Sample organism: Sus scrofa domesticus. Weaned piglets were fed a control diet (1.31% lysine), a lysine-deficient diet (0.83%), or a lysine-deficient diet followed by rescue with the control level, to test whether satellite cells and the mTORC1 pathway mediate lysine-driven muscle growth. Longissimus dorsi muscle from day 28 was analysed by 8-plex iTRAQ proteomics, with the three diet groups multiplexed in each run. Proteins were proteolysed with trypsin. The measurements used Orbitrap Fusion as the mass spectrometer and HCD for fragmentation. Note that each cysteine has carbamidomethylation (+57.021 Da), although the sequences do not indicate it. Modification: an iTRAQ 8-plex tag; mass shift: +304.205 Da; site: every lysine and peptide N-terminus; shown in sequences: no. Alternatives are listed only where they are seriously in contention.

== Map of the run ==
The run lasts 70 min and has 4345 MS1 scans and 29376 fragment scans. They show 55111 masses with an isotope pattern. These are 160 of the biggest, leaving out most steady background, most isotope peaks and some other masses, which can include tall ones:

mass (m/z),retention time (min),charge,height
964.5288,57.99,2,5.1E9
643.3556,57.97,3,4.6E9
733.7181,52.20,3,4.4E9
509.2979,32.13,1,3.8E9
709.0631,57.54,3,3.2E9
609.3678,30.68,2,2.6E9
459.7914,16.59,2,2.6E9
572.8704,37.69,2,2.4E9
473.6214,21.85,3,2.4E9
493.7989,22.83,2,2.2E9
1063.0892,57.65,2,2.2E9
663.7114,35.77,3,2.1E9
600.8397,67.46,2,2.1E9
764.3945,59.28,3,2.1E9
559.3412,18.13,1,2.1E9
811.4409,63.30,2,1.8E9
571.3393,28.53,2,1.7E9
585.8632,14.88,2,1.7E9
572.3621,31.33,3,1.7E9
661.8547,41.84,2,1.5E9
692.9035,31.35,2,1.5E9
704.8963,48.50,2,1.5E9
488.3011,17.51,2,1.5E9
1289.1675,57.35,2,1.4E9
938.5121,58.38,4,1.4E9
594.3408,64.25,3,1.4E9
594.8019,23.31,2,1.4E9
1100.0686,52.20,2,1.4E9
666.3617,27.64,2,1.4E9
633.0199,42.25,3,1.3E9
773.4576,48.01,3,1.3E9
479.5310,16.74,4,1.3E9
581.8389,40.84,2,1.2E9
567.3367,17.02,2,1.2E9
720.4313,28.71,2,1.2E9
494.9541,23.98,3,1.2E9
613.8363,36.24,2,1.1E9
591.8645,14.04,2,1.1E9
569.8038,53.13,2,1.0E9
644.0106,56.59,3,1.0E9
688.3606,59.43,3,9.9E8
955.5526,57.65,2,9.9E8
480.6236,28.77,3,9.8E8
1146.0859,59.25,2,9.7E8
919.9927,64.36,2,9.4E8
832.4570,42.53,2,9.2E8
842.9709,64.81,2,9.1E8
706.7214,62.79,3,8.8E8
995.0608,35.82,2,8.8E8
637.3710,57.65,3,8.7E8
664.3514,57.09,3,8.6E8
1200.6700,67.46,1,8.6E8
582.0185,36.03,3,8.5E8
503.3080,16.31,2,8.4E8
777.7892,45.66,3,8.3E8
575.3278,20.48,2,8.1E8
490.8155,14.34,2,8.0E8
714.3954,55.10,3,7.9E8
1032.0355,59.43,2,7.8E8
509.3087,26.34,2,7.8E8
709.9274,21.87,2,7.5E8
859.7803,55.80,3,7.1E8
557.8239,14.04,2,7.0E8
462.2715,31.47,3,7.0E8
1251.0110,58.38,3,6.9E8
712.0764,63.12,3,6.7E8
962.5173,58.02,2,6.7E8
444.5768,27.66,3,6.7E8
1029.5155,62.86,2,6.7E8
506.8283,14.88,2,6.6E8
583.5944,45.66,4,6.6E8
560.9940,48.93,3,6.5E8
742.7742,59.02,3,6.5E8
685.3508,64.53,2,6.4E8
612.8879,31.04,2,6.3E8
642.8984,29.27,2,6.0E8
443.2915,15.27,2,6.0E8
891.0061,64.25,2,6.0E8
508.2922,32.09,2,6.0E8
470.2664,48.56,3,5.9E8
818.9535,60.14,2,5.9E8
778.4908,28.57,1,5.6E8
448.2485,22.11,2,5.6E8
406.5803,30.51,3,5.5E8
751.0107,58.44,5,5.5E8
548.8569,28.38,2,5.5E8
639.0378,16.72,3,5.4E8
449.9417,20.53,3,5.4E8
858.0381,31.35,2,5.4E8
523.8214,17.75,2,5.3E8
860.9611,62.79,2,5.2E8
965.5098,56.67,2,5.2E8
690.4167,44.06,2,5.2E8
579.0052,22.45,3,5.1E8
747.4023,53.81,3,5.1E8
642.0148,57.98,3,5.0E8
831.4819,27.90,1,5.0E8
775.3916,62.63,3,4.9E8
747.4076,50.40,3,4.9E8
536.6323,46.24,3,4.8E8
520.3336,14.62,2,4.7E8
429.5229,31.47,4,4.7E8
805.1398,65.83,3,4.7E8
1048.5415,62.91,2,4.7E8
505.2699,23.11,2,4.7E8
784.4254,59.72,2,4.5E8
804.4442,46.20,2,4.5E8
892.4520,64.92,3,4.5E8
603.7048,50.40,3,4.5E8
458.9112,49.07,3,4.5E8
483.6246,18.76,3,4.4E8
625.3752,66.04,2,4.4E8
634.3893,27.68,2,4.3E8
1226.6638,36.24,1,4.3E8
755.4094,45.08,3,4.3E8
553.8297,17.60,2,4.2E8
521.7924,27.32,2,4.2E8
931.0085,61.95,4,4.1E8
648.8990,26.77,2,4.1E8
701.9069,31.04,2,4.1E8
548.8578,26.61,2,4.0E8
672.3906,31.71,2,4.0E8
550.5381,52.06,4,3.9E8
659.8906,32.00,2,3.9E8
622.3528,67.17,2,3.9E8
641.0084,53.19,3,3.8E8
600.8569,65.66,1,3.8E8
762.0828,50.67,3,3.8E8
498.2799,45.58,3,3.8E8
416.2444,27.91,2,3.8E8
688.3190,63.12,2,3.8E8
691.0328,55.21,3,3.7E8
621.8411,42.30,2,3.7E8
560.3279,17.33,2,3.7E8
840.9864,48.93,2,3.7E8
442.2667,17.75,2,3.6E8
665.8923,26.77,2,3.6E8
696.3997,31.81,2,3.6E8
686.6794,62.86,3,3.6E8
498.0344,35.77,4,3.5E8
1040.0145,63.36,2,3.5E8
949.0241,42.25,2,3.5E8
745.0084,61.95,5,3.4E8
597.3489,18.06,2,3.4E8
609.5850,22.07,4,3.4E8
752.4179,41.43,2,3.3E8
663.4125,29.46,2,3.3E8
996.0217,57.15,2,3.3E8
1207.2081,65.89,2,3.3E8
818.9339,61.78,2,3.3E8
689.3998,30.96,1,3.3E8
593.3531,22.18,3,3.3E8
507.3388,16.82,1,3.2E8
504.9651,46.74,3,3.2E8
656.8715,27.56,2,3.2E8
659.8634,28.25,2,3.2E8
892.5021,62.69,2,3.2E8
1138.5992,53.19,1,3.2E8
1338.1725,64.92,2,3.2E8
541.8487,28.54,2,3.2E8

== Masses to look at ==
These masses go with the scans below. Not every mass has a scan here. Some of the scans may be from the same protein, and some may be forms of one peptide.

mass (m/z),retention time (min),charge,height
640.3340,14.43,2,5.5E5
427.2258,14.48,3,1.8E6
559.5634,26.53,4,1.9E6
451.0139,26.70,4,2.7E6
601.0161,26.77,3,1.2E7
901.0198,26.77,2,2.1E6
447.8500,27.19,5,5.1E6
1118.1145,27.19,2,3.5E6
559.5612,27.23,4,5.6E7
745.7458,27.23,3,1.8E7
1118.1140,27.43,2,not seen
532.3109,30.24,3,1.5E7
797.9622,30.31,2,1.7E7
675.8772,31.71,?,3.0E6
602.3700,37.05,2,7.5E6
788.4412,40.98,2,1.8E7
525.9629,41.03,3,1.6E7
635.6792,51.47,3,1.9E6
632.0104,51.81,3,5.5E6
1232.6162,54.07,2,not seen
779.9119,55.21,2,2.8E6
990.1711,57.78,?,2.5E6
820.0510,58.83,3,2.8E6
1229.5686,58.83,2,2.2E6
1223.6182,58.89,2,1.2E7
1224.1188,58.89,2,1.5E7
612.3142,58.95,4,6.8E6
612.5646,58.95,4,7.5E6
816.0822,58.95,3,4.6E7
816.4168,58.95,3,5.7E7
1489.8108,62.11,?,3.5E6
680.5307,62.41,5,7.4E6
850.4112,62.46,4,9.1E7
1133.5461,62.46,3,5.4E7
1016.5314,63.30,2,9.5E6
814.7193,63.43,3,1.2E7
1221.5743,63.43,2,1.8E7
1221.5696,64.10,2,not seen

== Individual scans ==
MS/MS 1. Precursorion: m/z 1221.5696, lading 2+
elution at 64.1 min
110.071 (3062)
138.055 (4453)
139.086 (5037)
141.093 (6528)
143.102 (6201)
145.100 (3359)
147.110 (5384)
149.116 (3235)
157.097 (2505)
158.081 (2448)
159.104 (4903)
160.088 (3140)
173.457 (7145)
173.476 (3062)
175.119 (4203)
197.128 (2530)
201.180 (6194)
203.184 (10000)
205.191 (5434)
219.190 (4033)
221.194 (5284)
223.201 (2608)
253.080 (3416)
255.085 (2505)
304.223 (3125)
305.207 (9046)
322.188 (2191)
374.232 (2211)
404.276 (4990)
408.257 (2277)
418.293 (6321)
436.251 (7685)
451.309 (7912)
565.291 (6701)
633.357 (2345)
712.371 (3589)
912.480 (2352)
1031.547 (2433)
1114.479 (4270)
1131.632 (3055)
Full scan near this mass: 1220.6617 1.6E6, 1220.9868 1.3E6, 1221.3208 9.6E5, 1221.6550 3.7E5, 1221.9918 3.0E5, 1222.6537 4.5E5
Marked peaks: 175.119 -> y1; 322.188 -> y2; 1114.479 -> y8; 436.251 -> b1; 565.291 -> b2; 712.371 -> b3; 912.480 -> b5; 408.257 -> a1
Top candidate: MEFTVTSLDENQEYEFR
P(correct): 90%
Protein: Titin (A0A480SN35)

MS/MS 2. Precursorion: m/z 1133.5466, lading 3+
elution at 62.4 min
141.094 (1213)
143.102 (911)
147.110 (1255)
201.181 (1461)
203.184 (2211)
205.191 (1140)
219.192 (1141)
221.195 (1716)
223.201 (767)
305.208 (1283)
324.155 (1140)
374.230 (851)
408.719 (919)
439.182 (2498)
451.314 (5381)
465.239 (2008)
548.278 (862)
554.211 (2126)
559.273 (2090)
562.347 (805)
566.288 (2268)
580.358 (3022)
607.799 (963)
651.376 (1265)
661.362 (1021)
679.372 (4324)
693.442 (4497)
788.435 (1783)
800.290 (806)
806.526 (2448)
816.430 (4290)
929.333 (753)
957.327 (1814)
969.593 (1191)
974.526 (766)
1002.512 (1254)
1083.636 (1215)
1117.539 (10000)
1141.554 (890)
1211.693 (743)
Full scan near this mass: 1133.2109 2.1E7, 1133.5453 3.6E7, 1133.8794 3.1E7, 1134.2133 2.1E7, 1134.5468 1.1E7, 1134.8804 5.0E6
Marked peaks: 451.314 -> y1; 580.358 -> y2; 693.442 -> y3; 806.526 -> y4; 969.593 -> y5; 1083.636 -> y6; 1211.693 -> y7; 465.239 -> b1; 566.288 -> b2; 679.372 -> b3; 816.430 -> b4; 408.719 -> b4^2+; 1002.512 -> b5; 1117.539 -> b6; 559.273 -> b6^2+; 607.799 -> b7^2+; 562.347 -> y2-18; 548.278 -> b2-18; 661.362 -> b3-18; 651.376 -> a3; 788.435 -> a4; 324.155 -> internal PPE; 439.182 -> internal DPPE; 554.211 -> internal PPEDD
Top candidate: CTLHWDPPEDDGGCEIQNYILEK via the M+1 peak
P(correct): 99%
Protein: Titin (A0A480SN35)

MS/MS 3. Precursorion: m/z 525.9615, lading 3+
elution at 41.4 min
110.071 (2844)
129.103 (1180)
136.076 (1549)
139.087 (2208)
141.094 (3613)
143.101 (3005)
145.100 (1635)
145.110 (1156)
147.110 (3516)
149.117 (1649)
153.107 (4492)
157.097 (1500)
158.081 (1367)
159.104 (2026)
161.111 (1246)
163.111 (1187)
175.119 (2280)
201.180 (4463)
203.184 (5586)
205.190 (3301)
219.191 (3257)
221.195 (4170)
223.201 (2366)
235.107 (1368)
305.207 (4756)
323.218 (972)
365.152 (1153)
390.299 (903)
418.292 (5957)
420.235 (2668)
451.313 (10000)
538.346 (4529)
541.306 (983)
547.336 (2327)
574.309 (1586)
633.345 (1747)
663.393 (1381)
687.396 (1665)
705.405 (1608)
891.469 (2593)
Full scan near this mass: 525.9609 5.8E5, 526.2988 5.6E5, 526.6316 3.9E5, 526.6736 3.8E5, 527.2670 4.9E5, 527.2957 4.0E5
Marked peaks: 451.313 -> y1; 538.346 -> y2; 418.292 -> b1; 547.336 -> b2; 705.405 -> b4; 891.469 -> b6; 687.396 -> b4-18; 390.299 -> a1
Top candidate: IETGADFSK
P(correct): 99%
Protein: Titin (A0A480SN35)

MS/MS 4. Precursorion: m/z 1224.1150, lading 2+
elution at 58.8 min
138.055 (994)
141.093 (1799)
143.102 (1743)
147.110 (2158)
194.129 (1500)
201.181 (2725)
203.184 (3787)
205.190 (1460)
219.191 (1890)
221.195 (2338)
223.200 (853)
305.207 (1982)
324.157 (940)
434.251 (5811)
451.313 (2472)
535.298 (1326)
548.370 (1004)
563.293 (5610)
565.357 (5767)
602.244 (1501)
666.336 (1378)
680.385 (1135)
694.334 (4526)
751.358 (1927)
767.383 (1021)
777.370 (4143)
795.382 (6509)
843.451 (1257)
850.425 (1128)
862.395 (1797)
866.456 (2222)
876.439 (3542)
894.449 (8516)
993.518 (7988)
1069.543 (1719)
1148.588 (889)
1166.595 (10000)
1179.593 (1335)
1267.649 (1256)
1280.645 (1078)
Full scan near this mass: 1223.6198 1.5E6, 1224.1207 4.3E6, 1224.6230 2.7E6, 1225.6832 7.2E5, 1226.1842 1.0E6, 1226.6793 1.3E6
Marked peaks: 451.313 -> y1; 565.357 -> y3; 680.385 -> y4; 843.451 -> y5; 1069.543 -> y7; 1166.595 -> y8; 1267.649 -> y9; 434.251 -> b1; 563.293 -> b2; 694.334 -> b3; 795.382 -> b4; 894.449 -> b5; 993.518 -> b6; 1179.593 -> b7; 1280.645 -> b8; 1148.588 -> y8-18; 777.370 -> b4-18; 876.439 -> b5-18; 535.298 -> a2; 666.336 -> a3; 767.383 -> a4; 866.456 -> a5; 324.157 -> internal PPE; 602.244 -> internal PPEYD
Top candidate: EEMTVVWTPPEYDGGK via the M+1 peak
P(correct): 99%
Protein: Titin (A0A480SN35)

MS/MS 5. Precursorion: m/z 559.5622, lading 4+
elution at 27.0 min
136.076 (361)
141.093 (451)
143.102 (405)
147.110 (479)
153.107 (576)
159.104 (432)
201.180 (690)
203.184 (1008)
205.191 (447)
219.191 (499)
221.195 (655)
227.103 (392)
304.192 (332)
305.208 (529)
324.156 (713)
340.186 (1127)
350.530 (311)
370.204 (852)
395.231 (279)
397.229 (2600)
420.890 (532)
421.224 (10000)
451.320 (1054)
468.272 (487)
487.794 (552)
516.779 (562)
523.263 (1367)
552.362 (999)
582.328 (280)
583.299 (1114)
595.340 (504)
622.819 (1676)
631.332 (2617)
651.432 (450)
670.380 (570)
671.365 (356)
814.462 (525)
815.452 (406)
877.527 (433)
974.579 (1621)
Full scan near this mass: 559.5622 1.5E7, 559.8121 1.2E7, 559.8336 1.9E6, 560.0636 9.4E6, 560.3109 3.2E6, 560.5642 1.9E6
Marked peaks: 451.320 -> y1; 552.362 -> y2; 651.432 -> y3; 877.527 -> y5; 974.579 -> y6; 487.794 -> y6^2+; 468.272 -> b1; 583.299 -> b2; 370.204 -> b3^2+; 350.530 -> b6^3+; 631.332 -> b8^2+; 421.224 -> b8^3+; 516.779 -> b6-17^2+; 622.819 -> b8-17^2+; 227.103 -> internal PE; 324.156 -> internal PPE; 523.263 -> internal PGRPD; 136.076 -> immonium Y
Top candidate: YDRPGRPDPPEVTK
P(correct): 99%
Protein: Titin (A0A480SN35)

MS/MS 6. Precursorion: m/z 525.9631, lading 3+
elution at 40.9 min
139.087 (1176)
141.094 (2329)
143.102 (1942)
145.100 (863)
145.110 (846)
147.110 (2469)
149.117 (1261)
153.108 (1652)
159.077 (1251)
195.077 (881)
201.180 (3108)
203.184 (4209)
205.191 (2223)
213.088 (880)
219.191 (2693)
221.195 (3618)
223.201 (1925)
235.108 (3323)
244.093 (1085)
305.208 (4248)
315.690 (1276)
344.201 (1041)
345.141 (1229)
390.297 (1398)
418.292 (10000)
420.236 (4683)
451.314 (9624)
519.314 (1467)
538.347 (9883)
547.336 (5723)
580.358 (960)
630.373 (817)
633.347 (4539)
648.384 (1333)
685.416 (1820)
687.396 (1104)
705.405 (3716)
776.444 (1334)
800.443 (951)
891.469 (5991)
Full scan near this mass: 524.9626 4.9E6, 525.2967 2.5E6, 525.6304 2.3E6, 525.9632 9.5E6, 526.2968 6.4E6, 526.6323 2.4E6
The same precursor as scan 3. Shared peaks include scan 3's b1, b2, b4, b6, y1 and y2.
Marked peaks: 451.314 -> y1; 538.347 -> y2; 685.416 -> y3; 800.443 -> y4; 418.292 -> b1; 547.336 -> b2; 648.384 -> b3; 705.405 -> b4; 776.444 -> b5; 891.469 -> b6; 630.373 -> b3-18; 687.396 -> b4-18; 390.297 -> a1; 159.077 -> internal TG; 235.108 -> internal FS; 244.093 -> internal GAD; 345.141 -> internal TGAD
Top candidate: IETGADFSK
P(correct): 99%
Protein: Titin (A0A480SN35)

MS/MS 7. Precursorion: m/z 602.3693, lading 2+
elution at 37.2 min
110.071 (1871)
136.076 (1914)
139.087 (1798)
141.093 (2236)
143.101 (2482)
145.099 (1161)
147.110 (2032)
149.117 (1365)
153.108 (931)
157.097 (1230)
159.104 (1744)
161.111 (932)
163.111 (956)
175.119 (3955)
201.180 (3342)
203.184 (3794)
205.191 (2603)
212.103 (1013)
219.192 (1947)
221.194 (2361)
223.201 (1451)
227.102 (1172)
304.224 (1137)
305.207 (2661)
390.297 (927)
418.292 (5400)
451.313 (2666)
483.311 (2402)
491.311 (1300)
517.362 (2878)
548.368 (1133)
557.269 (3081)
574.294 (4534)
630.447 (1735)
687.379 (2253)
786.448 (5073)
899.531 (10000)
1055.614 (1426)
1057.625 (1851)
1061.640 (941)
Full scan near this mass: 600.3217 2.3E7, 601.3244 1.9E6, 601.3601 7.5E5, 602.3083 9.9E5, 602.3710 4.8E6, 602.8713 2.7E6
Marked peaks: 175.119 -> y1; 574.294 -> y5; 687.379 -> y6; 786.448 -> y7; 418.292 -> b1; 517.362 -> b2; 630.447 -> b3; 557.269 -> y5-17; 390.297 -> a1
Top candidate: LVIPNSTR
P(correct): 95%
Protein: Titin (A0A480SN35)

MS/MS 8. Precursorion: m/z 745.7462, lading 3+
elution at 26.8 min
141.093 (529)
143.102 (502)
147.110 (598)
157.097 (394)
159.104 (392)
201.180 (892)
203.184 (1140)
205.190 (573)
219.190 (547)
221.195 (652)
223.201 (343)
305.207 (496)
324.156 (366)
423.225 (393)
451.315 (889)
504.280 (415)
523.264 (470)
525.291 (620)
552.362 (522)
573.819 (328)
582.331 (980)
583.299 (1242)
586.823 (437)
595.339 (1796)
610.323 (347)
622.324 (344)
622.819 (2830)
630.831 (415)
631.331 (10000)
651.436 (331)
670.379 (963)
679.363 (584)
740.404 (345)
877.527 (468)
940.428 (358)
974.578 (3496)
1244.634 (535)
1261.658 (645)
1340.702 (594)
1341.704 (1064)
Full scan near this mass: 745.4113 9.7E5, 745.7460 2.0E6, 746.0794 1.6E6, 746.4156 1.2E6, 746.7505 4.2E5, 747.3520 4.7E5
The same neutral mass as scan 5, at another charge and at about the same time. Shared peaks include that scan's b2, b8^2+, y1, y2, y3, y5 and y6.
Marked peaks: 451.315 -> y1; 552.362 -> y2; 651.436 -> y3; 877.527 -> y5; 974.578 -> y6; 583.299 -> b2; 525.291 -> b6^2+; 573.819 -> b7^2+; 1261.658 -> b8; 631.331 -> b8^2+; 740.404 -> y11-17^2+; 1244.634 -> b8-17; 622.324 -> b8-18^2+; 622.819 -> b8-17^2+; 1340.702 -> b9-18; 324.156 -> internal PPE; 423.225 -> internal PPEV; 523.264 -> internal PGRPD
Top candidate: YDRPGRPDPPEVTK
P(correct): 99%
Protein: Titin (A0A480SN35)

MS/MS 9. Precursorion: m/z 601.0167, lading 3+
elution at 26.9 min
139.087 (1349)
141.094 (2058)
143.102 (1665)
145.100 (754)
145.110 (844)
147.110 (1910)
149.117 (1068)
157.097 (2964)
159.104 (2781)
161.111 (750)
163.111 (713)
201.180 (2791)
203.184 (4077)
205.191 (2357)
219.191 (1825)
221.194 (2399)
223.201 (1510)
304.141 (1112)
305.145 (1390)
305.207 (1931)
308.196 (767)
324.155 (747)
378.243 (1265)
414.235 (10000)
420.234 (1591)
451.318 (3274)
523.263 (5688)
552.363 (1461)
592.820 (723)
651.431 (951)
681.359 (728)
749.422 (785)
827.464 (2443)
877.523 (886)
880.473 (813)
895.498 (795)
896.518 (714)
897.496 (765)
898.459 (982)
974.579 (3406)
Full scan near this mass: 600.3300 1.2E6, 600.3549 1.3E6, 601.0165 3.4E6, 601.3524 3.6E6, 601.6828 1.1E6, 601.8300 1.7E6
Relative to scan 8, the neutral mass is about 434.19 Da lighter. Shared peaks include scan 8's y1, y2, y3, y5 and y6. Moved by the same mass, divided by the ion's charge: scan 8's b6^2+ to 308.196 (b3^2+ here), b8 to 827.464 (b5 here), b8^2+ to 414.235 (b5^2+ here).
Marked peaks: 451.318 -> y1; 552.363 -> y2; 651.431 -> y3; 877.523 -> y5; 974.579 -> y6; 308.196 -> b3^2+; 827.464 -> b5; 414.235 -> b5^2+; 324.155 -> internal PPE
Top candidate: PGRPDPPEVTK
P(correct): 99%
Protein: Titin (A0A480SN35)

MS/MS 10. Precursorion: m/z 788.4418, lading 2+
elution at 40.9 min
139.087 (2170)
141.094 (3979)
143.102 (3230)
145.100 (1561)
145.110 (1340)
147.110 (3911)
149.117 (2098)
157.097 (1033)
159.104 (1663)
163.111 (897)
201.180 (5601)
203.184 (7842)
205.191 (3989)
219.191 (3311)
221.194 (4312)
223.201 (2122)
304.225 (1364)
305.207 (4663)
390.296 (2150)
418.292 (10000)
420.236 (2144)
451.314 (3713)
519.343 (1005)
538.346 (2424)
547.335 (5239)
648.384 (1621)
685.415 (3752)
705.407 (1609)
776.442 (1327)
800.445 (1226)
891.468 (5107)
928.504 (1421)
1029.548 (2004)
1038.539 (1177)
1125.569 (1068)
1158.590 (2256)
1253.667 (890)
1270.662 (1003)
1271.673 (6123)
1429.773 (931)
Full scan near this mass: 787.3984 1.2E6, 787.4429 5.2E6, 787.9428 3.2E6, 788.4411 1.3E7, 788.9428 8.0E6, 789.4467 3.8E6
Same neutral mass as scan 6, in a different charge state and at about the same time. The peaks in common include scan 6's b3, b4, b5, b6, y1, y2, y3 and y4.
Marked peaks: 451.314 -> y1; 538.346 -> y2; 685.415 -> y3; 800.445 -> y4; 928.504 -> y6; 1029.548 -> y7; 1158.590 -> y8; 418.292 -> b1; 547.335 -> b2; 648.384 -> b3; 705.407 -> b4; 776.442 -> b5; 891.468 -> b6; 1038.539 -> b7; 1125.569 -> b8; 390.296 -> a1; 519.343 -> a2
Top candidate: IETGADFSK
P(correct): 99%
Protein: Titin (A0A480SN35)

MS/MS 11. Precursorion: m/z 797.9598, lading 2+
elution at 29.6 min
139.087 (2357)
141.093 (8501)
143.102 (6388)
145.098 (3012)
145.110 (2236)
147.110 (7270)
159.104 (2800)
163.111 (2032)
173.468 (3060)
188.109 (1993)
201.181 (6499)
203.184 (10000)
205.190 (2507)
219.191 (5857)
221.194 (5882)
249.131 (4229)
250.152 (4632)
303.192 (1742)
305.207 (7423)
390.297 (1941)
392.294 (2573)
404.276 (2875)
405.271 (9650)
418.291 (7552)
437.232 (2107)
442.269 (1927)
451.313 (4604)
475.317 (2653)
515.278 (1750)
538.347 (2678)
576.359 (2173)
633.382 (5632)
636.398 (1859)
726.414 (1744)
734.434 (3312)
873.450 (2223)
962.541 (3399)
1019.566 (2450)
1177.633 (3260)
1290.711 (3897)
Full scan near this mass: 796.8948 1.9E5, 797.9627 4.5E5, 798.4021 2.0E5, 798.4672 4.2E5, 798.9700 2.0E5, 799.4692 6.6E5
Marked peaks: 451.313 -> y1; 538.347 -> y2; 962.541 -> y6; 1019.566 -> y7; 1177.633 -> y9; 418.291 -> b1; 475.317 -> b2; 576.359 -> b3; 633.382 -> b4; 390.297 -> a1
Top candidate: IGTGPPTESK
P(correct): 99%
Protein: Titin (A0A480SN35)

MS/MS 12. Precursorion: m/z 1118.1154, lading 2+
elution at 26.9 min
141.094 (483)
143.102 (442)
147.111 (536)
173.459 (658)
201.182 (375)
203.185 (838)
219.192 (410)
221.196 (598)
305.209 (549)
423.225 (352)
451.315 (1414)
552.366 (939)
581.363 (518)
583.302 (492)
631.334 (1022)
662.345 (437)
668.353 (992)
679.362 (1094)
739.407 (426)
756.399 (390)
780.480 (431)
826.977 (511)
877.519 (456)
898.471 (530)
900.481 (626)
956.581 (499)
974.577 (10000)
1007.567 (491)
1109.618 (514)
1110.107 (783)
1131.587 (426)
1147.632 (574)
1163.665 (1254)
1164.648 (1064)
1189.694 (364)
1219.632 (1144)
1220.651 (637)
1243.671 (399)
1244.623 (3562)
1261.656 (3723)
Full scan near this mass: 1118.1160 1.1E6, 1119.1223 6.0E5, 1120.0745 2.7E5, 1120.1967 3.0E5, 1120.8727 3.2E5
The same neutral mass as scan 8, at another charge and at about the same time. Recurring here: scan 8's b2, b8, b8^2+, y1, y2, y5 and y6.
Marked peaks: 451.315 -> y1; 552.366 -> y2; 780.480 -> y4; 877.519 -> y5; 974.577 -> y6; 826.977 -> y12^2+; 583.302 -> b2; 739.407 -> b3; 1261.656 -> b8; 631.334 -> b8^2+; 956.581 -> y6-18; 1243.671 -> b8-18; 1244.623 -> b8-17; 1109.618 -> precursor-17^2+; 423.225 -> internal PPEV
Top candidate: YDRPGRPDPPEVTK
P(correct): 98%
Protein: Titin (A0A480SN35)

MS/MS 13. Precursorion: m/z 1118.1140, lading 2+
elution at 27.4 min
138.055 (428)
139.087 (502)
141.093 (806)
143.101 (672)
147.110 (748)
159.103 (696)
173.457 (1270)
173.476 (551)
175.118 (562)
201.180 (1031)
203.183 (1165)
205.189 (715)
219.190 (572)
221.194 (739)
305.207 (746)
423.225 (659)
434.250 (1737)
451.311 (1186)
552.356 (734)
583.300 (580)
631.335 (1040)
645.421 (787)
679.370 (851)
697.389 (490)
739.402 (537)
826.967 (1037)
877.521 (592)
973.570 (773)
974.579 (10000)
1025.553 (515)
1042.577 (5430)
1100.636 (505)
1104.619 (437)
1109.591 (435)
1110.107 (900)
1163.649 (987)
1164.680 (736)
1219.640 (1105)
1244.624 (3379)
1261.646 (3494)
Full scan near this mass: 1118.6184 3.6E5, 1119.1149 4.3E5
Same precursor as scan 12 and at about the same time. The peaks in common include scan 12's b3, b8, b8^2+, y1, y2, y5, y6 and y12^2+.
Marked peaks: 451.311 -> y1; 552.356 -> y2; 877.521 -> y5; 974.579 -> y6; 826.967 -> y12^2+; 583.300 -> b2; 739.402 -> b3; 1261.646 -> b8; 631.335 -> b8^2+; 1244.624 -> b8-17; 1109.591 -> precursor-17^2+
Top candidate: YDRPGRPDPPEVTK
P(correct): 90%
Protein: Titin (A0A480SN35)

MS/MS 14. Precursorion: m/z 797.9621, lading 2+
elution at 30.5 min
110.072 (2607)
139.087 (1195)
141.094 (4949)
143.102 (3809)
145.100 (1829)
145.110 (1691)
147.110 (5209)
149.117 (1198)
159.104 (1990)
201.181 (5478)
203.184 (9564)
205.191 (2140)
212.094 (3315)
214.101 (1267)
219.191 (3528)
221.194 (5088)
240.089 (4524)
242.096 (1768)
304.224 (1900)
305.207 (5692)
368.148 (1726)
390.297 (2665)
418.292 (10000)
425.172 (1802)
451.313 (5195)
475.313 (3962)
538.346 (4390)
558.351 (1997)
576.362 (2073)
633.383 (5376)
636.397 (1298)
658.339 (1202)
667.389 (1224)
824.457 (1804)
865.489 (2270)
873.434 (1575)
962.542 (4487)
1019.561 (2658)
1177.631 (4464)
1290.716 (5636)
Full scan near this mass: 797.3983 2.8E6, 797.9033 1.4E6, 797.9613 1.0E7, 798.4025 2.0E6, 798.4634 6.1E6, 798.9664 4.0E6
Same precursor as scan 11. The peaks in common include that scan's b2, b3, b4, y1, y2, y6, y7 and y9.
Marked peaks: 451.313 -> y1; 538.346 -> y2; 667.389 -> y3; 865.489 -> y5; 962.542 -> y6; 1019.561 -> y7; 1177.631 -> y9; 418.292 -> b1; 475.313 -> b2; 576.362 -> b3; 633.383 -> b4; 558.351 -> b3-18; 390.297 -> a1
Top candidate: IGTGPPTESK
P(correct): 99%
Protein: Titin (A0A480SN35)

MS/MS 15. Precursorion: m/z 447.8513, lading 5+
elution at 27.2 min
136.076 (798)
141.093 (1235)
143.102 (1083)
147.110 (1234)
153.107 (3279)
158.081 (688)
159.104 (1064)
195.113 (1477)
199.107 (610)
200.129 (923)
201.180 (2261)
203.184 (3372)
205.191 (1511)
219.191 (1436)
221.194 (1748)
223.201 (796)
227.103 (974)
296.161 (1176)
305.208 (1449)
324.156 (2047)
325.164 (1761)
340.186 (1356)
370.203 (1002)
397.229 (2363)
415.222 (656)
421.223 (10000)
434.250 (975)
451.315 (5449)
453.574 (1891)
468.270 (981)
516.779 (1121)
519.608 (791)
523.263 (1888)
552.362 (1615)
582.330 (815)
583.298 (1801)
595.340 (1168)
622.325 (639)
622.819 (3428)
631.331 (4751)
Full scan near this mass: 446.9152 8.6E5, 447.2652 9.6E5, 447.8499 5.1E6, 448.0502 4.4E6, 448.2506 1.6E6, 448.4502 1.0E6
The same neutral mass as scan 5, at another charge and at about the same time. Shared peaks include scan 5's b1, b2, b3^2+, b8^2+, b8^3+, y1 and y2.
Marked peaks: 451.315 -> y1; 552.362 -> y2; 468.270 -> b1; 583.298 -> b2; 370.203 -> b3^2+; 631.331 -> b8^2+; 421.223 -> b8^3+; 453.574 -> b9^3+; 516.779 -> b6-17^2+; 622.325 -> b8-18^2+; 622.819 -> b8-17^2+; 195.113 -> internal PP; 199.107 -> internal PE-28; 227.103 -> internal PE; 324.156 -> internal PPE; 136.076 -> immonium Y
Top candidate: YDRPGRPDPPEVTK
P(correct): 99%
Protein: Titin (A0A480SN35)

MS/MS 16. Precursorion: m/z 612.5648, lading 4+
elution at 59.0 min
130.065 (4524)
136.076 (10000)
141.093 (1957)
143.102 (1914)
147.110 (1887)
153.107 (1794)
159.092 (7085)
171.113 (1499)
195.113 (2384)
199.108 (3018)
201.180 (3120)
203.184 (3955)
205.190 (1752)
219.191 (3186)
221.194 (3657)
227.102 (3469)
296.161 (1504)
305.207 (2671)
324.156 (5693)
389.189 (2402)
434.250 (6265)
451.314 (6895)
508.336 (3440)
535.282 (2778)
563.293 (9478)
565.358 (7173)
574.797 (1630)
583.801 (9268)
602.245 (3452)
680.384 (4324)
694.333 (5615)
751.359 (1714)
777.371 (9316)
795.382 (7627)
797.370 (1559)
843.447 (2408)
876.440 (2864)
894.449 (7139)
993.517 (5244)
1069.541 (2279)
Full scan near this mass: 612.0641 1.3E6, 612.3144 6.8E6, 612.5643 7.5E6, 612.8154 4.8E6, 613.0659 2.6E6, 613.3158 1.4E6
Marked peaks: 451.314 -> y1; 508.336 -> y2; 565.358 -> y3; 680.384 -> y4; 843.447 -> y5; 1069.541 -> y7; 583.801 -> y8^2+; 434.250 -> b1; 563.293 -> b2; 694.333 -> b3; 795.382 -> b4; 894.449 -> b5; 993.517 -> b6; 574.797 -> y8-18^2+; 777.371 -> b4-18; 876.440 -> b5-18; 171.113 -> internal TP-28; 195.113 -> internal PP; 199.108 -> internal TP; 227.102 -> internal PE; 296.161 -> internal TPP; 324.156 -> internal PPE; 602.245 -> internal PPEYD; 136.076 -> immonium Y; 159.092 -> immonium W
Top candidate: EEMTVVWTPPEYDGGK via the M+1 peak
P(correct): 99%
Protein: Titin (A0A480SN35)

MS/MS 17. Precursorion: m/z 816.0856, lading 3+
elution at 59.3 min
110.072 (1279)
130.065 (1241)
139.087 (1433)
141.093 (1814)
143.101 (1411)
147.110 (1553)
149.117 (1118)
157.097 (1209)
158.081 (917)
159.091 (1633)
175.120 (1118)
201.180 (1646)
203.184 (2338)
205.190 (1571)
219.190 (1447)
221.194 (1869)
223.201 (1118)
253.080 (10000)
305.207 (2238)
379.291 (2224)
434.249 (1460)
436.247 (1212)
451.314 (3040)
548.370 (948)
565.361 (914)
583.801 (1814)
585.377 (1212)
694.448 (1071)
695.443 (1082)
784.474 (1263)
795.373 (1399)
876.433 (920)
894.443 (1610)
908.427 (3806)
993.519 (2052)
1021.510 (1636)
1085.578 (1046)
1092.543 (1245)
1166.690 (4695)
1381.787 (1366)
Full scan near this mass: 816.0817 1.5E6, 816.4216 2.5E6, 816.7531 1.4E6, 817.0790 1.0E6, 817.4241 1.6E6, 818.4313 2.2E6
Marked peaks: 451.314 -> y1; 565.361 -> y3; 583.801 -> y8^2+; 434.249 -> b1; 795.373 -> b4; 894.443 -> b5; 993.519 -> b6; 876.433 -> b5-18; 159.091 -> immonium W
Top candidate: EEMTVVWTPPEYDGGK
P(correct): 90%
Protein: Titin (A0A480SN35)

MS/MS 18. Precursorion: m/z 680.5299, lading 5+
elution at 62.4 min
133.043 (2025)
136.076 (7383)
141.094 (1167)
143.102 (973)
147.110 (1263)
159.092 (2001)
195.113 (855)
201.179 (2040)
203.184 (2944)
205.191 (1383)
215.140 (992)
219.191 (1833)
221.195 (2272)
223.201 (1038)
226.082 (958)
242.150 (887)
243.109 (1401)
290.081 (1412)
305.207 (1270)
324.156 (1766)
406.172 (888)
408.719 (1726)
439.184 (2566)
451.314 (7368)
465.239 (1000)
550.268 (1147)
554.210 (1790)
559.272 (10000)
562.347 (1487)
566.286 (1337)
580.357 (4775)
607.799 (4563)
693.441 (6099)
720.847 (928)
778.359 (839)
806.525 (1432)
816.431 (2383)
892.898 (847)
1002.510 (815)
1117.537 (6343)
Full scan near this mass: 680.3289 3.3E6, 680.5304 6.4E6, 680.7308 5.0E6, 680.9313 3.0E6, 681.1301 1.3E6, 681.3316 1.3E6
Marked peaks: 451.314 -> y1; 580.357 -> y2; 693.441 -> y3; 806.525 -> y4; 465.239 -> b1; 566.286 -> b2; 816.431 -> b4; 408.719 -> b4^2+; 1002.510 -> b5; 1117.537 -> b6; 559.272 -> b6^2+; 607.799 -> b7^2+; 720.847 -> b9^2+; 778.359 -> b10^2+; 892.898 -> b13^2+; 562.347 -> y2-18; 550.268 -> b6-18^2+; 195.113 -> internal PP; 215.140 -> internal TL; 242.150 -> internal IQ; 243.109 -> internal QN; 290.081 -> internal CE; 324.156 -> internal PPE; 406.172 -> internal QNY; 439.184 -> internal DPPE; 554.210 -> internal PPEDD; 133.043 -> immonium C(cam); 136.076 -> immonium Y; 159.092 -> immonium W
Top candidate: CTLHWDPPEDDGGCEIQNYILEK via the M+1 peak
P(correct): 95%
Protein: Titin (A0A480SN35)

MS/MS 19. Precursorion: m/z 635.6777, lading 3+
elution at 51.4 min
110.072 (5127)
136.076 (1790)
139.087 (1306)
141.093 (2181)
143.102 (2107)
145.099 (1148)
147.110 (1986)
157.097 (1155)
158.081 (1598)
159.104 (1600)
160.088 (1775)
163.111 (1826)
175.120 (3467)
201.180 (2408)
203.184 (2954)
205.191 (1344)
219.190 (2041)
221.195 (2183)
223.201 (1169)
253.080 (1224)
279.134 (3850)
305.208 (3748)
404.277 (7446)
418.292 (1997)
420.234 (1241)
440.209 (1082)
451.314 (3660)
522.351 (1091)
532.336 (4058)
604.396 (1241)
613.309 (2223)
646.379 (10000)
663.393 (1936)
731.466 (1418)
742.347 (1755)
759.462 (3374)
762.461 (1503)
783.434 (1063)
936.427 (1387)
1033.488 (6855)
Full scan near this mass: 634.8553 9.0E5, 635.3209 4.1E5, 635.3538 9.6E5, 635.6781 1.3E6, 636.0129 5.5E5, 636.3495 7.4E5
Marked peaks: 175.120 -> y1; 613.309 -> y4; 742.347 -> y5; 440.209 -> y6^2+; 936.427 -> y7; 1033.488 -> y8; 404.277 -> b1; 532.336 -> b2; 646.379 -> b3; 759.462 -> b4; 783.434 -> b11-18^2+; 731.466 -> a4; 110.072 -> immonium H; 136.076 -> immonium Y
Top candidate: VQNLLPGHEYQFR
P(correct): 99%
Protein: Titin (A0A480SN35)

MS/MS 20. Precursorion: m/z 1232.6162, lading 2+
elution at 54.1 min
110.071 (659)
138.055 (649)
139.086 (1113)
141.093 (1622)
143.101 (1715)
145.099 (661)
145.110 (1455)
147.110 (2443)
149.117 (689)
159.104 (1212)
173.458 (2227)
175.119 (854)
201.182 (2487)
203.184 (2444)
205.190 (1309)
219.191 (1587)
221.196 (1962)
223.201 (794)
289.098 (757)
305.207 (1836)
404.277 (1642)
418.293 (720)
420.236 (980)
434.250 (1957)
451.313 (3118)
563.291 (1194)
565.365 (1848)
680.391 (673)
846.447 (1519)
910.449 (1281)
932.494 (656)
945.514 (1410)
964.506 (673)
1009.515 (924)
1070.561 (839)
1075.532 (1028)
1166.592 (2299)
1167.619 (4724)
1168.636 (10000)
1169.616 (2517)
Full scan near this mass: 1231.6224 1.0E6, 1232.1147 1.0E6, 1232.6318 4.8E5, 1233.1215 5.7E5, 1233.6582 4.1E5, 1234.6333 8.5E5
Marked peaks: 451.313 -> y1; 565.365 -> y3; 680.391 -> y4; 1166.592 -> y8; 434.250 -> b1; 563.291 -> b2; 910.449 -> b5; 1009.515 -> b6; 846.447 -> b5-64; 945.514 -> b6-64
Top candidate: EEM[Oxidation]TVVWTPPEYDGGK via the M+2 peak
P(correct): 99%
Protein: Titin (A0A480SN35)

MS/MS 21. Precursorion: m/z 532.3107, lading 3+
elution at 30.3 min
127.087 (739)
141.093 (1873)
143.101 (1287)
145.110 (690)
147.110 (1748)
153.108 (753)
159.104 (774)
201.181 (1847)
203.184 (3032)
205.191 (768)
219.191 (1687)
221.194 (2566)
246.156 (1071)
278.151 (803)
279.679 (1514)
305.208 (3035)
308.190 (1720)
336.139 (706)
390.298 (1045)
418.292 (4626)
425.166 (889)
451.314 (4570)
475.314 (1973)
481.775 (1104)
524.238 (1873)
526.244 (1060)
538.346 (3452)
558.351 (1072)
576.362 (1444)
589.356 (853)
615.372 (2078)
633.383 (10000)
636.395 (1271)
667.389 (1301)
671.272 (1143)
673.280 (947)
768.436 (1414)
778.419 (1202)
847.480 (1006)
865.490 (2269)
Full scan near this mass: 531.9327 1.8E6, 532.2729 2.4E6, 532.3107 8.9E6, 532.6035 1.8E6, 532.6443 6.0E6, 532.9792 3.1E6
The same neutral mass as scan 14, in a different charge state and at about the same time. The peaks in common include scan 14's b1, b2, b3, b4, y1, y2, y3 and y5.
Marked peaks: 451.314 -> y1; 538.346 -> y2; 667.389 -> y3; 768.436 -> y4; 865.490 -> y5; 481.775 -> y6^2+; 418.292 -> b1; 475.314 -> b2; 576.362 -> b3; 633.383 -> b4; 847.480 -> y5-18; 558.351 -> b3-18; 615.372 -> b4-18; 390.298 -> a1
Top candidate: IGTGPPTESK
P(correct): 99%
Protein: Titin (A0A480SN35)

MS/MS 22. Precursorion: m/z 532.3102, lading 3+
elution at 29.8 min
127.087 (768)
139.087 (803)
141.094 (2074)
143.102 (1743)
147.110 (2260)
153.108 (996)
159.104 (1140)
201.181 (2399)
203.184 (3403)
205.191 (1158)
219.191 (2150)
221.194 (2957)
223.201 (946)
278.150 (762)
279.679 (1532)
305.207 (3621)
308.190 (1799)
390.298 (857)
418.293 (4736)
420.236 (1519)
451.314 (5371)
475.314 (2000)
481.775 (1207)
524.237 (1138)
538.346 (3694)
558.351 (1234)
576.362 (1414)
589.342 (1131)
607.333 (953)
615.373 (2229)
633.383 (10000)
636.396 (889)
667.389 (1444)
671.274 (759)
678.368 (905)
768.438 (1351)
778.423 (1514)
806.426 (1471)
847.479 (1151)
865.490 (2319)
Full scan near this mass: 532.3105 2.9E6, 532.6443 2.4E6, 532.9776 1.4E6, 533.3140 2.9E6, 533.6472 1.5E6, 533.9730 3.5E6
Same neutral mass as scan 14, at another charge. Shared peaks include scan 14's b1, b2, b3, b4, y1, y2, y3 and y5.
Marked peaks: 451.314 -> y1; 538.346 -> y2; 667.389 -> y3; 768.438 -> y4; 865.490 -> y5; 481.775 -> y6^2+; 418.293 -> b1; 475.314 -> b2; 576.362 -> b3; 633.383 -> b4; 847.479 -> y5-18; 558.351 -> b3-18; 615.373 -> b4-18; 390.298 -> a1
Top candidate: IGTGPPTESK
P(correct): 99%
Protein: Titin (A0A480SN35)

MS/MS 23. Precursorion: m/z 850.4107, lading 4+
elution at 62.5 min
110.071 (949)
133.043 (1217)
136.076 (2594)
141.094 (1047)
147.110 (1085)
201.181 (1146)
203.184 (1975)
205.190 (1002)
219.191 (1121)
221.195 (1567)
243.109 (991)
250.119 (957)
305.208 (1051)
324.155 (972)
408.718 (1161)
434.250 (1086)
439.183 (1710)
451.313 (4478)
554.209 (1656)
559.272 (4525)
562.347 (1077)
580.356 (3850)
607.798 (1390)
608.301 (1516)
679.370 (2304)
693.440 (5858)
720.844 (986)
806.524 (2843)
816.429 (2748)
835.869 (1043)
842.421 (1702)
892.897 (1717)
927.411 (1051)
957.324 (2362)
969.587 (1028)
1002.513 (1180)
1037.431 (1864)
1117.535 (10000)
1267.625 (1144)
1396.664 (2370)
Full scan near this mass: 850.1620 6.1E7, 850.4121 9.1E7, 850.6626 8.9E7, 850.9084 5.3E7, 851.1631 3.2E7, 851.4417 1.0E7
Marked peaks: 451.313 -> y1; 580.356 -> y2; 693.440 -> y3; 806.524 -> y4; 969.587 -> y5; 679.370 -> b3; 816.429 -> b4; 408.718 -> b4^2+; 1002.513 -> b5; 1117.535 -> b6; 559.272 -> b6^2+; 607.798 -> b7^2+; 720.844 -> b9^2+; 835.869 -> b11^2+; 892.897 -> b13^2+; 1037.431 -> b15^2+; 562.347 -> y2-18; 243.109 -> internal QN; 324.155 -> internal PPE; 439.183 -> internal DPPE; 554.209 -> internal PPEDD; 110.071 -> immonium H; 133.043 -> immonium C(cam); 136.076 -> immonium Y; 608.301 -> b7^2+ 13C
Top candidate: CTLHWDPPEDDGGCEIQNYILEK via the M+1 peak
P(correct): 90%
Protein: Titin (A0A480SN35)

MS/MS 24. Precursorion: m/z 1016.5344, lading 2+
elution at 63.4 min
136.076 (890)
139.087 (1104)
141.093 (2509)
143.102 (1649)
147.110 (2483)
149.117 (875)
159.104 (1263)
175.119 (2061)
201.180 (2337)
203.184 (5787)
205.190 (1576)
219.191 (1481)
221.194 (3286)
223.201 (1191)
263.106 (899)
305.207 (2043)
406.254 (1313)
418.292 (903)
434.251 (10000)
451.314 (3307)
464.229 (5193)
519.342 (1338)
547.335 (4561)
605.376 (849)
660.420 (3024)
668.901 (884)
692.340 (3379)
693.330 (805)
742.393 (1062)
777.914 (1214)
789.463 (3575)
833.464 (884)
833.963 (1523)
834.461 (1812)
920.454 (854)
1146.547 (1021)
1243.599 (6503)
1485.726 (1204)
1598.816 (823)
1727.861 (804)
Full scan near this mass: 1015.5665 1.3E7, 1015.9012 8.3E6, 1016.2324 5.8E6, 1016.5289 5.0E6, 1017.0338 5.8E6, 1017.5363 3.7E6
Marked peaks: 175.119 -> y1; 464.229 -> y4; 692.340 -> y6; 920.454 -> y8; 1146.547 -> y10; 1243.599 -> y11; 1485.726 -> y13; 1598.816 -> y14; 434.251 -> b1; 547.335 -> b2; 660.420 -> b3; 789.463 -> b4; 406.254 -> a1; 519.342 -> a2
Top candidate: EILEPPEIDLDASMR
P(correct): 99%
Protein: Titin (A0A480SN35)

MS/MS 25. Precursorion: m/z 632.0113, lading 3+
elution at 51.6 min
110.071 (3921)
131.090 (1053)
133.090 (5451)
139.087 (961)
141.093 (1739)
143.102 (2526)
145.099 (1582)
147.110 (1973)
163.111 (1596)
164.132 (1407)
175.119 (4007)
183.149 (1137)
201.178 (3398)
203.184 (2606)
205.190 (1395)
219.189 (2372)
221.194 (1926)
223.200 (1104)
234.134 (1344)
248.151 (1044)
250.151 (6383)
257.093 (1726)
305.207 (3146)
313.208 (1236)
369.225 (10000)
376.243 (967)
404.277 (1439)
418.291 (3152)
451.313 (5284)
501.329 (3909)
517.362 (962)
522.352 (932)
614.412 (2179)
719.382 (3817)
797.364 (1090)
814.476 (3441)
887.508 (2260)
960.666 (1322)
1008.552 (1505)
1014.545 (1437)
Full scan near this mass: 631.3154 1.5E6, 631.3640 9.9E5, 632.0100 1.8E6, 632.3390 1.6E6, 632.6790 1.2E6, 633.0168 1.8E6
Marked peaks: 175.119 -> y1; 369.225 -> y3; 797.364 -> y7; 501.329 -> b2; 614.412 -> b3; 887.508 -> b6; 305.207 -> tag ion
Top candidate: PVLASDPLSEPDPPR
P(correct): 60%
Protein: Titin (A0A480SN35), if the peptide is right

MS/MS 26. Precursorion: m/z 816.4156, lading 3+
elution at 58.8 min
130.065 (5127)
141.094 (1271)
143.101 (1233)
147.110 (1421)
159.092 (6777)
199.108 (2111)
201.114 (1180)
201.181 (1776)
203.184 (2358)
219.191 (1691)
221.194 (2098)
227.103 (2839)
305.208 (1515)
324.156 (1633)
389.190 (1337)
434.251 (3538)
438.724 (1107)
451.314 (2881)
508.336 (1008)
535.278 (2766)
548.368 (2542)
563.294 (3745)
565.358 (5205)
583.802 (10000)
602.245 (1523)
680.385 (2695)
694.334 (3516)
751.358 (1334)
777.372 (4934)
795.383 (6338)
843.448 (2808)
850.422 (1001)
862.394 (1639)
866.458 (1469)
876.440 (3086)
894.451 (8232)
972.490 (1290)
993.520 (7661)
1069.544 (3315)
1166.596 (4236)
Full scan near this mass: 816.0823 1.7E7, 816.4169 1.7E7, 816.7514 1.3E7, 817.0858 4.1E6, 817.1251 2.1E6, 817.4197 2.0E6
Marked peaks: 451.314 -> y1; 508.336 -> y2; 565.358 -> y3; 680.385 -> y4; 843.448 -> y5; 972.490 -> y6; 1069.544 -> y7; 535.278 -> y7^2+; 1166.596 -> y8; 583.802 -> y8^2+; 434.251 -> b1; 563.294 -> b2; 694.334 -> b3; 795.383 -> b4; 894.451 -> b5; 993.520 -> b6; 777.372 -> b4-18; 876.440 -> b5-18; 866.458 -> a5; 199.108 -> internal TP; 227.103 -> internal PE; 324.156 -> internal PPE; 602.245 -> internal PPEYD; 159.092 -> immonium W
Top candidate: EEMTVVWTPPEYDGGK via the M+1 peak
P(correct): 99%
Protein: Titin (A0A480SN35)

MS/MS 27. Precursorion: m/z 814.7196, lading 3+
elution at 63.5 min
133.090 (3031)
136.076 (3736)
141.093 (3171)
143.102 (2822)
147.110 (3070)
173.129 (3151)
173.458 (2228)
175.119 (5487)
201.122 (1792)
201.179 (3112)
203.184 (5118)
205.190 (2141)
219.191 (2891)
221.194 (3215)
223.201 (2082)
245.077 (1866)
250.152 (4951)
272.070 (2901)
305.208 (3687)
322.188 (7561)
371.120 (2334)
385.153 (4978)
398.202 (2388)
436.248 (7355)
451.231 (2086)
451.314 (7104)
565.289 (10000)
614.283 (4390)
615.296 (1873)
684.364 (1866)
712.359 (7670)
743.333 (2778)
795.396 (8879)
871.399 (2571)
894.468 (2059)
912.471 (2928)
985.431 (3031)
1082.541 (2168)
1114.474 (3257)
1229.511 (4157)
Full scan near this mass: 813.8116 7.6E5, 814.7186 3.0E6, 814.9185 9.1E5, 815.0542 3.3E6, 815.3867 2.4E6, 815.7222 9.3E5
The same neutral mass as scan 1, at another charge. Shared peaks include scan 1's b1, b2, b3, b5, y1, y2 and y8.
Marked peaks: 175.119 -> y1; 322.188 -> y2; 451.231 -> y3; 614.283 -> y4; 743.333 -> y5; 871.399 -> y6; 985.431 -> y7; 1114.474 -> y8; 1229.511 -> y9; 436.248 -> b1; 565.289 -> b2; 712.359 -> b3; 912.471 -> b5; 795.396 -> b4-18; 894.468 -> b5-18; 1082.541 -> b7-18; 684.364 -> a3; 173.129 -> internal TV-28; 201.122 -> internal TV; 245.077 -> internal DE; 136.076 -> immonium Y
Top candidate: MEFTVTSLDENQEYEFR
P(correct): 99%
Protein: Titin (A0A480SN35)

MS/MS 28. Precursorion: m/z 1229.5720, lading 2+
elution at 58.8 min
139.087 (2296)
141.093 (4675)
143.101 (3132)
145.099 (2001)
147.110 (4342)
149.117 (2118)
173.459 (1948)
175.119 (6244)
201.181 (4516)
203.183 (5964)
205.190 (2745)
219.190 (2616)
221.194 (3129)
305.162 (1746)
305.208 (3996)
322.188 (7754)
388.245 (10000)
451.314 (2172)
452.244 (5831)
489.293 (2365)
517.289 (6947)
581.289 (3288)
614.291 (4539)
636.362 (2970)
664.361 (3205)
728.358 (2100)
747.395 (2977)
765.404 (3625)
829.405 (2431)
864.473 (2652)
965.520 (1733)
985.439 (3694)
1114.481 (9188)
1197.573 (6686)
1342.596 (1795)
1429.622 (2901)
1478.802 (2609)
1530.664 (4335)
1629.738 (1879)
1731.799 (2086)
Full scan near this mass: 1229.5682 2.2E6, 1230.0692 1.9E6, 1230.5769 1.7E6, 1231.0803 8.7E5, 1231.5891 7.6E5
Relative to scan 27, the neutral mass is about 15.99 Da heavier. Shared peaks include scan 27's y1, y2, y4, y7 and y8. Moved by the same mass: scan 27's b1 to 452.244, b2 to 581.289, b3 to 728.358.
Marked peaks: 175.119 -> y1; 322.188 -> y2; 614.291 -> y4; 985.439 -> y7; 1114.481 -> y8; 1342.596 -> y10; 1429.622 -> y11; 1530.664 -> y12; 1629.738 -> y13; 452.244 -> b1; 581.289 -> b2; 728.358 -> b3; 829.405 -> b4; 305.162 -> y2-17; 517.289 -> b2-64; 664.361 -> b3-64; 765.404 -> b4-64; 864.473 -> b5-64; 965.520 -> b6-64; 1197.573 -> precursor-64^2+
Top candidate: M[Oxidation]EFTVTSLDENQEYEFR
P(correct): 99%
Protein: Titin (A0A480SN35)

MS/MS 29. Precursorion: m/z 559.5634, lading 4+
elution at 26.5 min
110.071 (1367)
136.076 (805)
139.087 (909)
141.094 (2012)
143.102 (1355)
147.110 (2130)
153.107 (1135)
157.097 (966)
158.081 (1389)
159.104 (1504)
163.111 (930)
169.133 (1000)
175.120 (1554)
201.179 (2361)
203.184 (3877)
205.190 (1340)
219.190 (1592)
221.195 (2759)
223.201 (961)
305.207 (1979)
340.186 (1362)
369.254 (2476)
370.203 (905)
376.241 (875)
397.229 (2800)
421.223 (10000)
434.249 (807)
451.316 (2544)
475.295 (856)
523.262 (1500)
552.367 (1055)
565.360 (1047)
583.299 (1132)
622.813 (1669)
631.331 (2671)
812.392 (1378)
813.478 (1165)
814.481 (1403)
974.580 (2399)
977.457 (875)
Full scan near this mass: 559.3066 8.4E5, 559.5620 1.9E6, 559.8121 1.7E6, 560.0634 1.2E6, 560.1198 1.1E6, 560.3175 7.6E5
Same neutral mass as scan 15, at another charge. Recurring here: that scan's b2, b3^2+, b8^2+, b8^3+, y1 and y2.
Marked peaks: 451.316 -> y1; 552.367 -> y2; 974.580 -> y6; 583.299 -> b2; 370.203 -> b3^2+; 631.331 -> b8^2+; 421.223 -> b8^3+; 622.813 -> b8-17^2+; 523.262 -> internal PGRPD; 136.076 -> immonium Y
Top candidate: YDRPGRPDPPEVTK
P(correct): 90%
Protein: Titin (A0A480SN35)

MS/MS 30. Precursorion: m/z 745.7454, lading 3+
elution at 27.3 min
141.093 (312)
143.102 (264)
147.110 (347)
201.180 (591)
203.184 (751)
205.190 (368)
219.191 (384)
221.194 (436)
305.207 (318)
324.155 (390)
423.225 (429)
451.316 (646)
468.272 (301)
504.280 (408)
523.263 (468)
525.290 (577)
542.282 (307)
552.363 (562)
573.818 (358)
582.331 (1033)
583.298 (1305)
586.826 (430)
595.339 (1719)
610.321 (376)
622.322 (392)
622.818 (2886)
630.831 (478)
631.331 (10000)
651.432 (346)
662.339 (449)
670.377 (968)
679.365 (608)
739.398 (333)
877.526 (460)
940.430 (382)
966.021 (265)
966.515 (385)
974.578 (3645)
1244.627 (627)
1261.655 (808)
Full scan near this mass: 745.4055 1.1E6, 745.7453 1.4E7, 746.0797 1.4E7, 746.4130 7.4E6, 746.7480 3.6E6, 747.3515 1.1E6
Same neutral mass as scan 13, at another charge and at about the same time. The peaks in common include scan 13's b2, b3, b8, b8^2+, y1, y2, y5 and y6.
Marked peaks: 451.316 -> y1; 552.363 -> y2; 651.432 -> y3; 877.526 -> y5; 974.578 -> y6; 468.272 -> b1; 583.298 -> b2; 739.398 -> b3; 525.290 -> b6^2+; 573.818 -> b7^2+; 1261.655 -> b8; 631.331 -> b8^2+; 1244.627 -> b8-17; 622.322 -> b8-18^2+; 622.818 -> b8-17^2+; 324.155 -> internal PPE; 423.225 -> internal PPEV; 523.263 -> internal PGRPD
Top candidate: YDRPGRPDPPEVTK
P(correct): 99%
Protein: Titin (A0A480SN35)

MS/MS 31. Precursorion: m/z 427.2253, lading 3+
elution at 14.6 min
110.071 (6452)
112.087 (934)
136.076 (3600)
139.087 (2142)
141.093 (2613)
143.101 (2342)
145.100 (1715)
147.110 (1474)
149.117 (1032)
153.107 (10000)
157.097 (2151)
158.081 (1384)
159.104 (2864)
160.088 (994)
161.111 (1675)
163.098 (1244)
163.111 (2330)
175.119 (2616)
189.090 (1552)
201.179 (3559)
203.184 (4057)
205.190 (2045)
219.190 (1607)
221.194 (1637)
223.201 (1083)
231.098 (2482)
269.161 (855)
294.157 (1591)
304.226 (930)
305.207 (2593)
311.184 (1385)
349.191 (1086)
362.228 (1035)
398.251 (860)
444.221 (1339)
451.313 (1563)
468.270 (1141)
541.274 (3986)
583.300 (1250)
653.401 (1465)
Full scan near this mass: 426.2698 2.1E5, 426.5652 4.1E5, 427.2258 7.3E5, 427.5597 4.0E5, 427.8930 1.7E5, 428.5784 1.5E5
Marked peaks: 231.098 -> y2; 444.221 -> y4; 541.274 -> y5; 349.191 -> y6^2+; 583.300 -> b2; 112.087 -> immonium R-17; 136.076 -> immonium Y
Top candidate: YDRPGRPD
P(correct): 90%
Protein: Titin (A0A480SN35)

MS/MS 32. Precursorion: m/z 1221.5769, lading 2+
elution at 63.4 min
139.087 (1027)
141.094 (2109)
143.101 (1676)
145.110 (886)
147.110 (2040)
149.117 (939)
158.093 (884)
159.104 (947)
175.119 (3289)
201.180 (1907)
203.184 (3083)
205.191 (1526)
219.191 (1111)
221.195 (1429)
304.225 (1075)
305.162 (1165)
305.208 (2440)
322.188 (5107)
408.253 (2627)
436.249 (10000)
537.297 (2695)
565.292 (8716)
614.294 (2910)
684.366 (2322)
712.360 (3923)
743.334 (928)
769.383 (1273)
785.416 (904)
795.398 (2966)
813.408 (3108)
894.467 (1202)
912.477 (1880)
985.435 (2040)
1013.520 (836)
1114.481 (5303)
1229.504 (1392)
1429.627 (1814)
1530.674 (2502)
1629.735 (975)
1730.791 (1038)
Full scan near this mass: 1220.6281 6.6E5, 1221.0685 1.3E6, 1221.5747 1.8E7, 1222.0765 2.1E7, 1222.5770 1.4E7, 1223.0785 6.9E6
Same neutral mass as scan 27, at another charge and at about the same time. Shared peaks include that scan's b5, y1, y2, y4, y5, y7, y8 and y9.
Marked peaks: 175.119 -> y1; 322.188 -> y2; 614.294 -> y4; 743.334 -> y5; 985.435 -> y7; 1114.481 -> y8; 1229.504 -> y9; 1429.627 -> y11; 1530.674 -> y12; 1629.735 -> y13; 1730.791 -> y14; 436.249 -> b1; 565.292 -> b2; 712.360 -> b3; 813.408 -> b4; 912.477 -> b5; 1013.520 -> b6; 158.093 -> y1-17; 305.162 -> y2-17; 795.398 -> b4-18; 894.467 -> b5-18; 408.253 -> a1; 537.297 -> a2; 684.366 -> a3; 785.416 -> a4
Top candidate: MEFTVTSLDENQEYEFR
P(correct): 99%
Protein: Titin (A0A480SN35)

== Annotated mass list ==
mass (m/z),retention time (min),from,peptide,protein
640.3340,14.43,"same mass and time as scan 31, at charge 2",YDRPGRPD,Titin (A0A480SN35)
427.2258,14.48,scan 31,YDRPGRPD,Titin (A0A480SN35)
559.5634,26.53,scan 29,YDRPGRPDPPEVTK,Titin (A0A480SN35)
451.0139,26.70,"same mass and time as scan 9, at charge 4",PGRPDPPEVTK,Titin (A0A480SN35)
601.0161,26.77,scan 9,PGRPDPPEVTK,Titin (A0A480SN35)
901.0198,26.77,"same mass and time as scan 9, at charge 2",PGRPDPPEVTK,Titin (A0A480SN35)
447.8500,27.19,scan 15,YDRPGRPDPPEVTK,Titin (A0A480SN35)
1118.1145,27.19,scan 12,YDRPGRPDPPEVTK,Titin (A0A480SN35)
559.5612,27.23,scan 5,YDRPGRPDPPEVTK,Titin (A0A480SN35)
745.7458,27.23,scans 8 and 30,YDRPGRPDPPEVTK,Titin (A0A480SN35)
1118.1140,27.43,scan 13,YDRPGRPDPPEVTK,Titin (A0A480SN35)
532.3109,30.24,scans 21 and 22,IGTGPPTESK,Titin (A0A480SN35)
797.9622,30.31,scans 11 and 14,IGTGPPTESK,Titin (A0A480SN35)
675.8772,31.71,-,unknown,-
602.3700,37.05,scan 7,LVIPNSTR,Titin (A0A480SN35)
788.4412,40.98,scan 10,IETGADFSK,Titin (A0A480SN35)
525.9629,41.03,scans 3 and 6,IETGADFSK,Titin (A0A480SN35)
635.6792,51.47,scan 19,VQNLLPGHEYQFR,Titin (A0A480SN35)
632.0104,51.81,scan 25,PVLASDPLSEPDPPR (uncertain),"Titin (A0A480SN35), if the peptide is right"
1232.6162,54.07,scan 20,EEM[Oxidation]TVVWTPPEYDGGK via the M+2 peak,Titin (A0A480SN35)
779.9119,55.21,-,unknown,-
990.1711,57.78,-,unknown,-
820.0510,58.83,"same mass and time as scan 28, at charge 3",M[Oxidation]EFTVTSLDENQEYEFR,Titin (A0A480SN35)
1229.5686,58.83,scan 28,M[Oxidation]EFTVTSLDENQEYEFR,Titin (A0A480SN35)
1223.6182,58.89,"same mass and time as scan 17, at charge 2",EEMTVVWTPPEYDGGK,Titin (A0A480SN35)
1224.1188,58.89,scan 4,EEMTVVWTPPEYDGGK via the M+1 peak,Titin (A0A480SN35)
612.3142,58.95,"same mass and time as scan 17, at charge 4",EEMTVVWTPPEYDGGK,Titin (A0A480SN35)
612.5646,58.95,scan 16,EEMTVVWTPPEYDGGK via the M+1 peak,Titin (A0A480SN35)
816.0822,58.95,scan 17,EEMTVVWTPPEYDGGK,Titin (A0A480SN35)
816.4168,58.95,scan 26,EEMTVVWTPPEYDGGK via the M+1 peak,Titin (A0A480SN35)
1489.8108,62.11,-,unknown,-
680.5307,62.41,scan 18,CTLHWDPPEDDGGCEIQNYILEK via the M+1 peak,Titin (A0A480SN35)
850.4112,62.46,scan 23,CTLHWDPPEDDGGCEIQNYILEK via the M+1 peak,Titin (A0A480SN35)
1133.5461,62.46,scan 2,CTLHWDPPEDDGGCEIQNYILEK via the M+1 peak,Titin (A0A480SN35)
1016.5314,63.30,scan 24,EILEPPEIDLDASMR,Titin (A0A480SN35)
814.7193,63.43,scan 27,MEFTVTSLDENQEYEFR,Titin (A0A480SN35)
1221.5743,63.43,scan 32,MEFTVTSLDENQEYEFR,Titin (A0A480SN35)
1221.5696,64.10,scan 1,MEFTVTSLDENQEYEFR,Titin (A0A480SN35)

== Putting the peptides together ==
- Scans 1, 2, 3, 4, 5, 6, 7, 8, 9, 10, 11, 12, 13, 14, 15, 16, 17, 18, 19, 20, 21, 22, 23, 24, 26, 27, 28, 29, 30, 31 and 32: 11 peptides of Titin (A0A480SN35). These scans cover residues 13027-13035, 13088-13110, 13151-13160, 13168-13181, 13185-13200, 13232-13244, 13335-13351, 13374-13388 and 13438-13445 of its 28113 residues. Scan 25 may belong here too.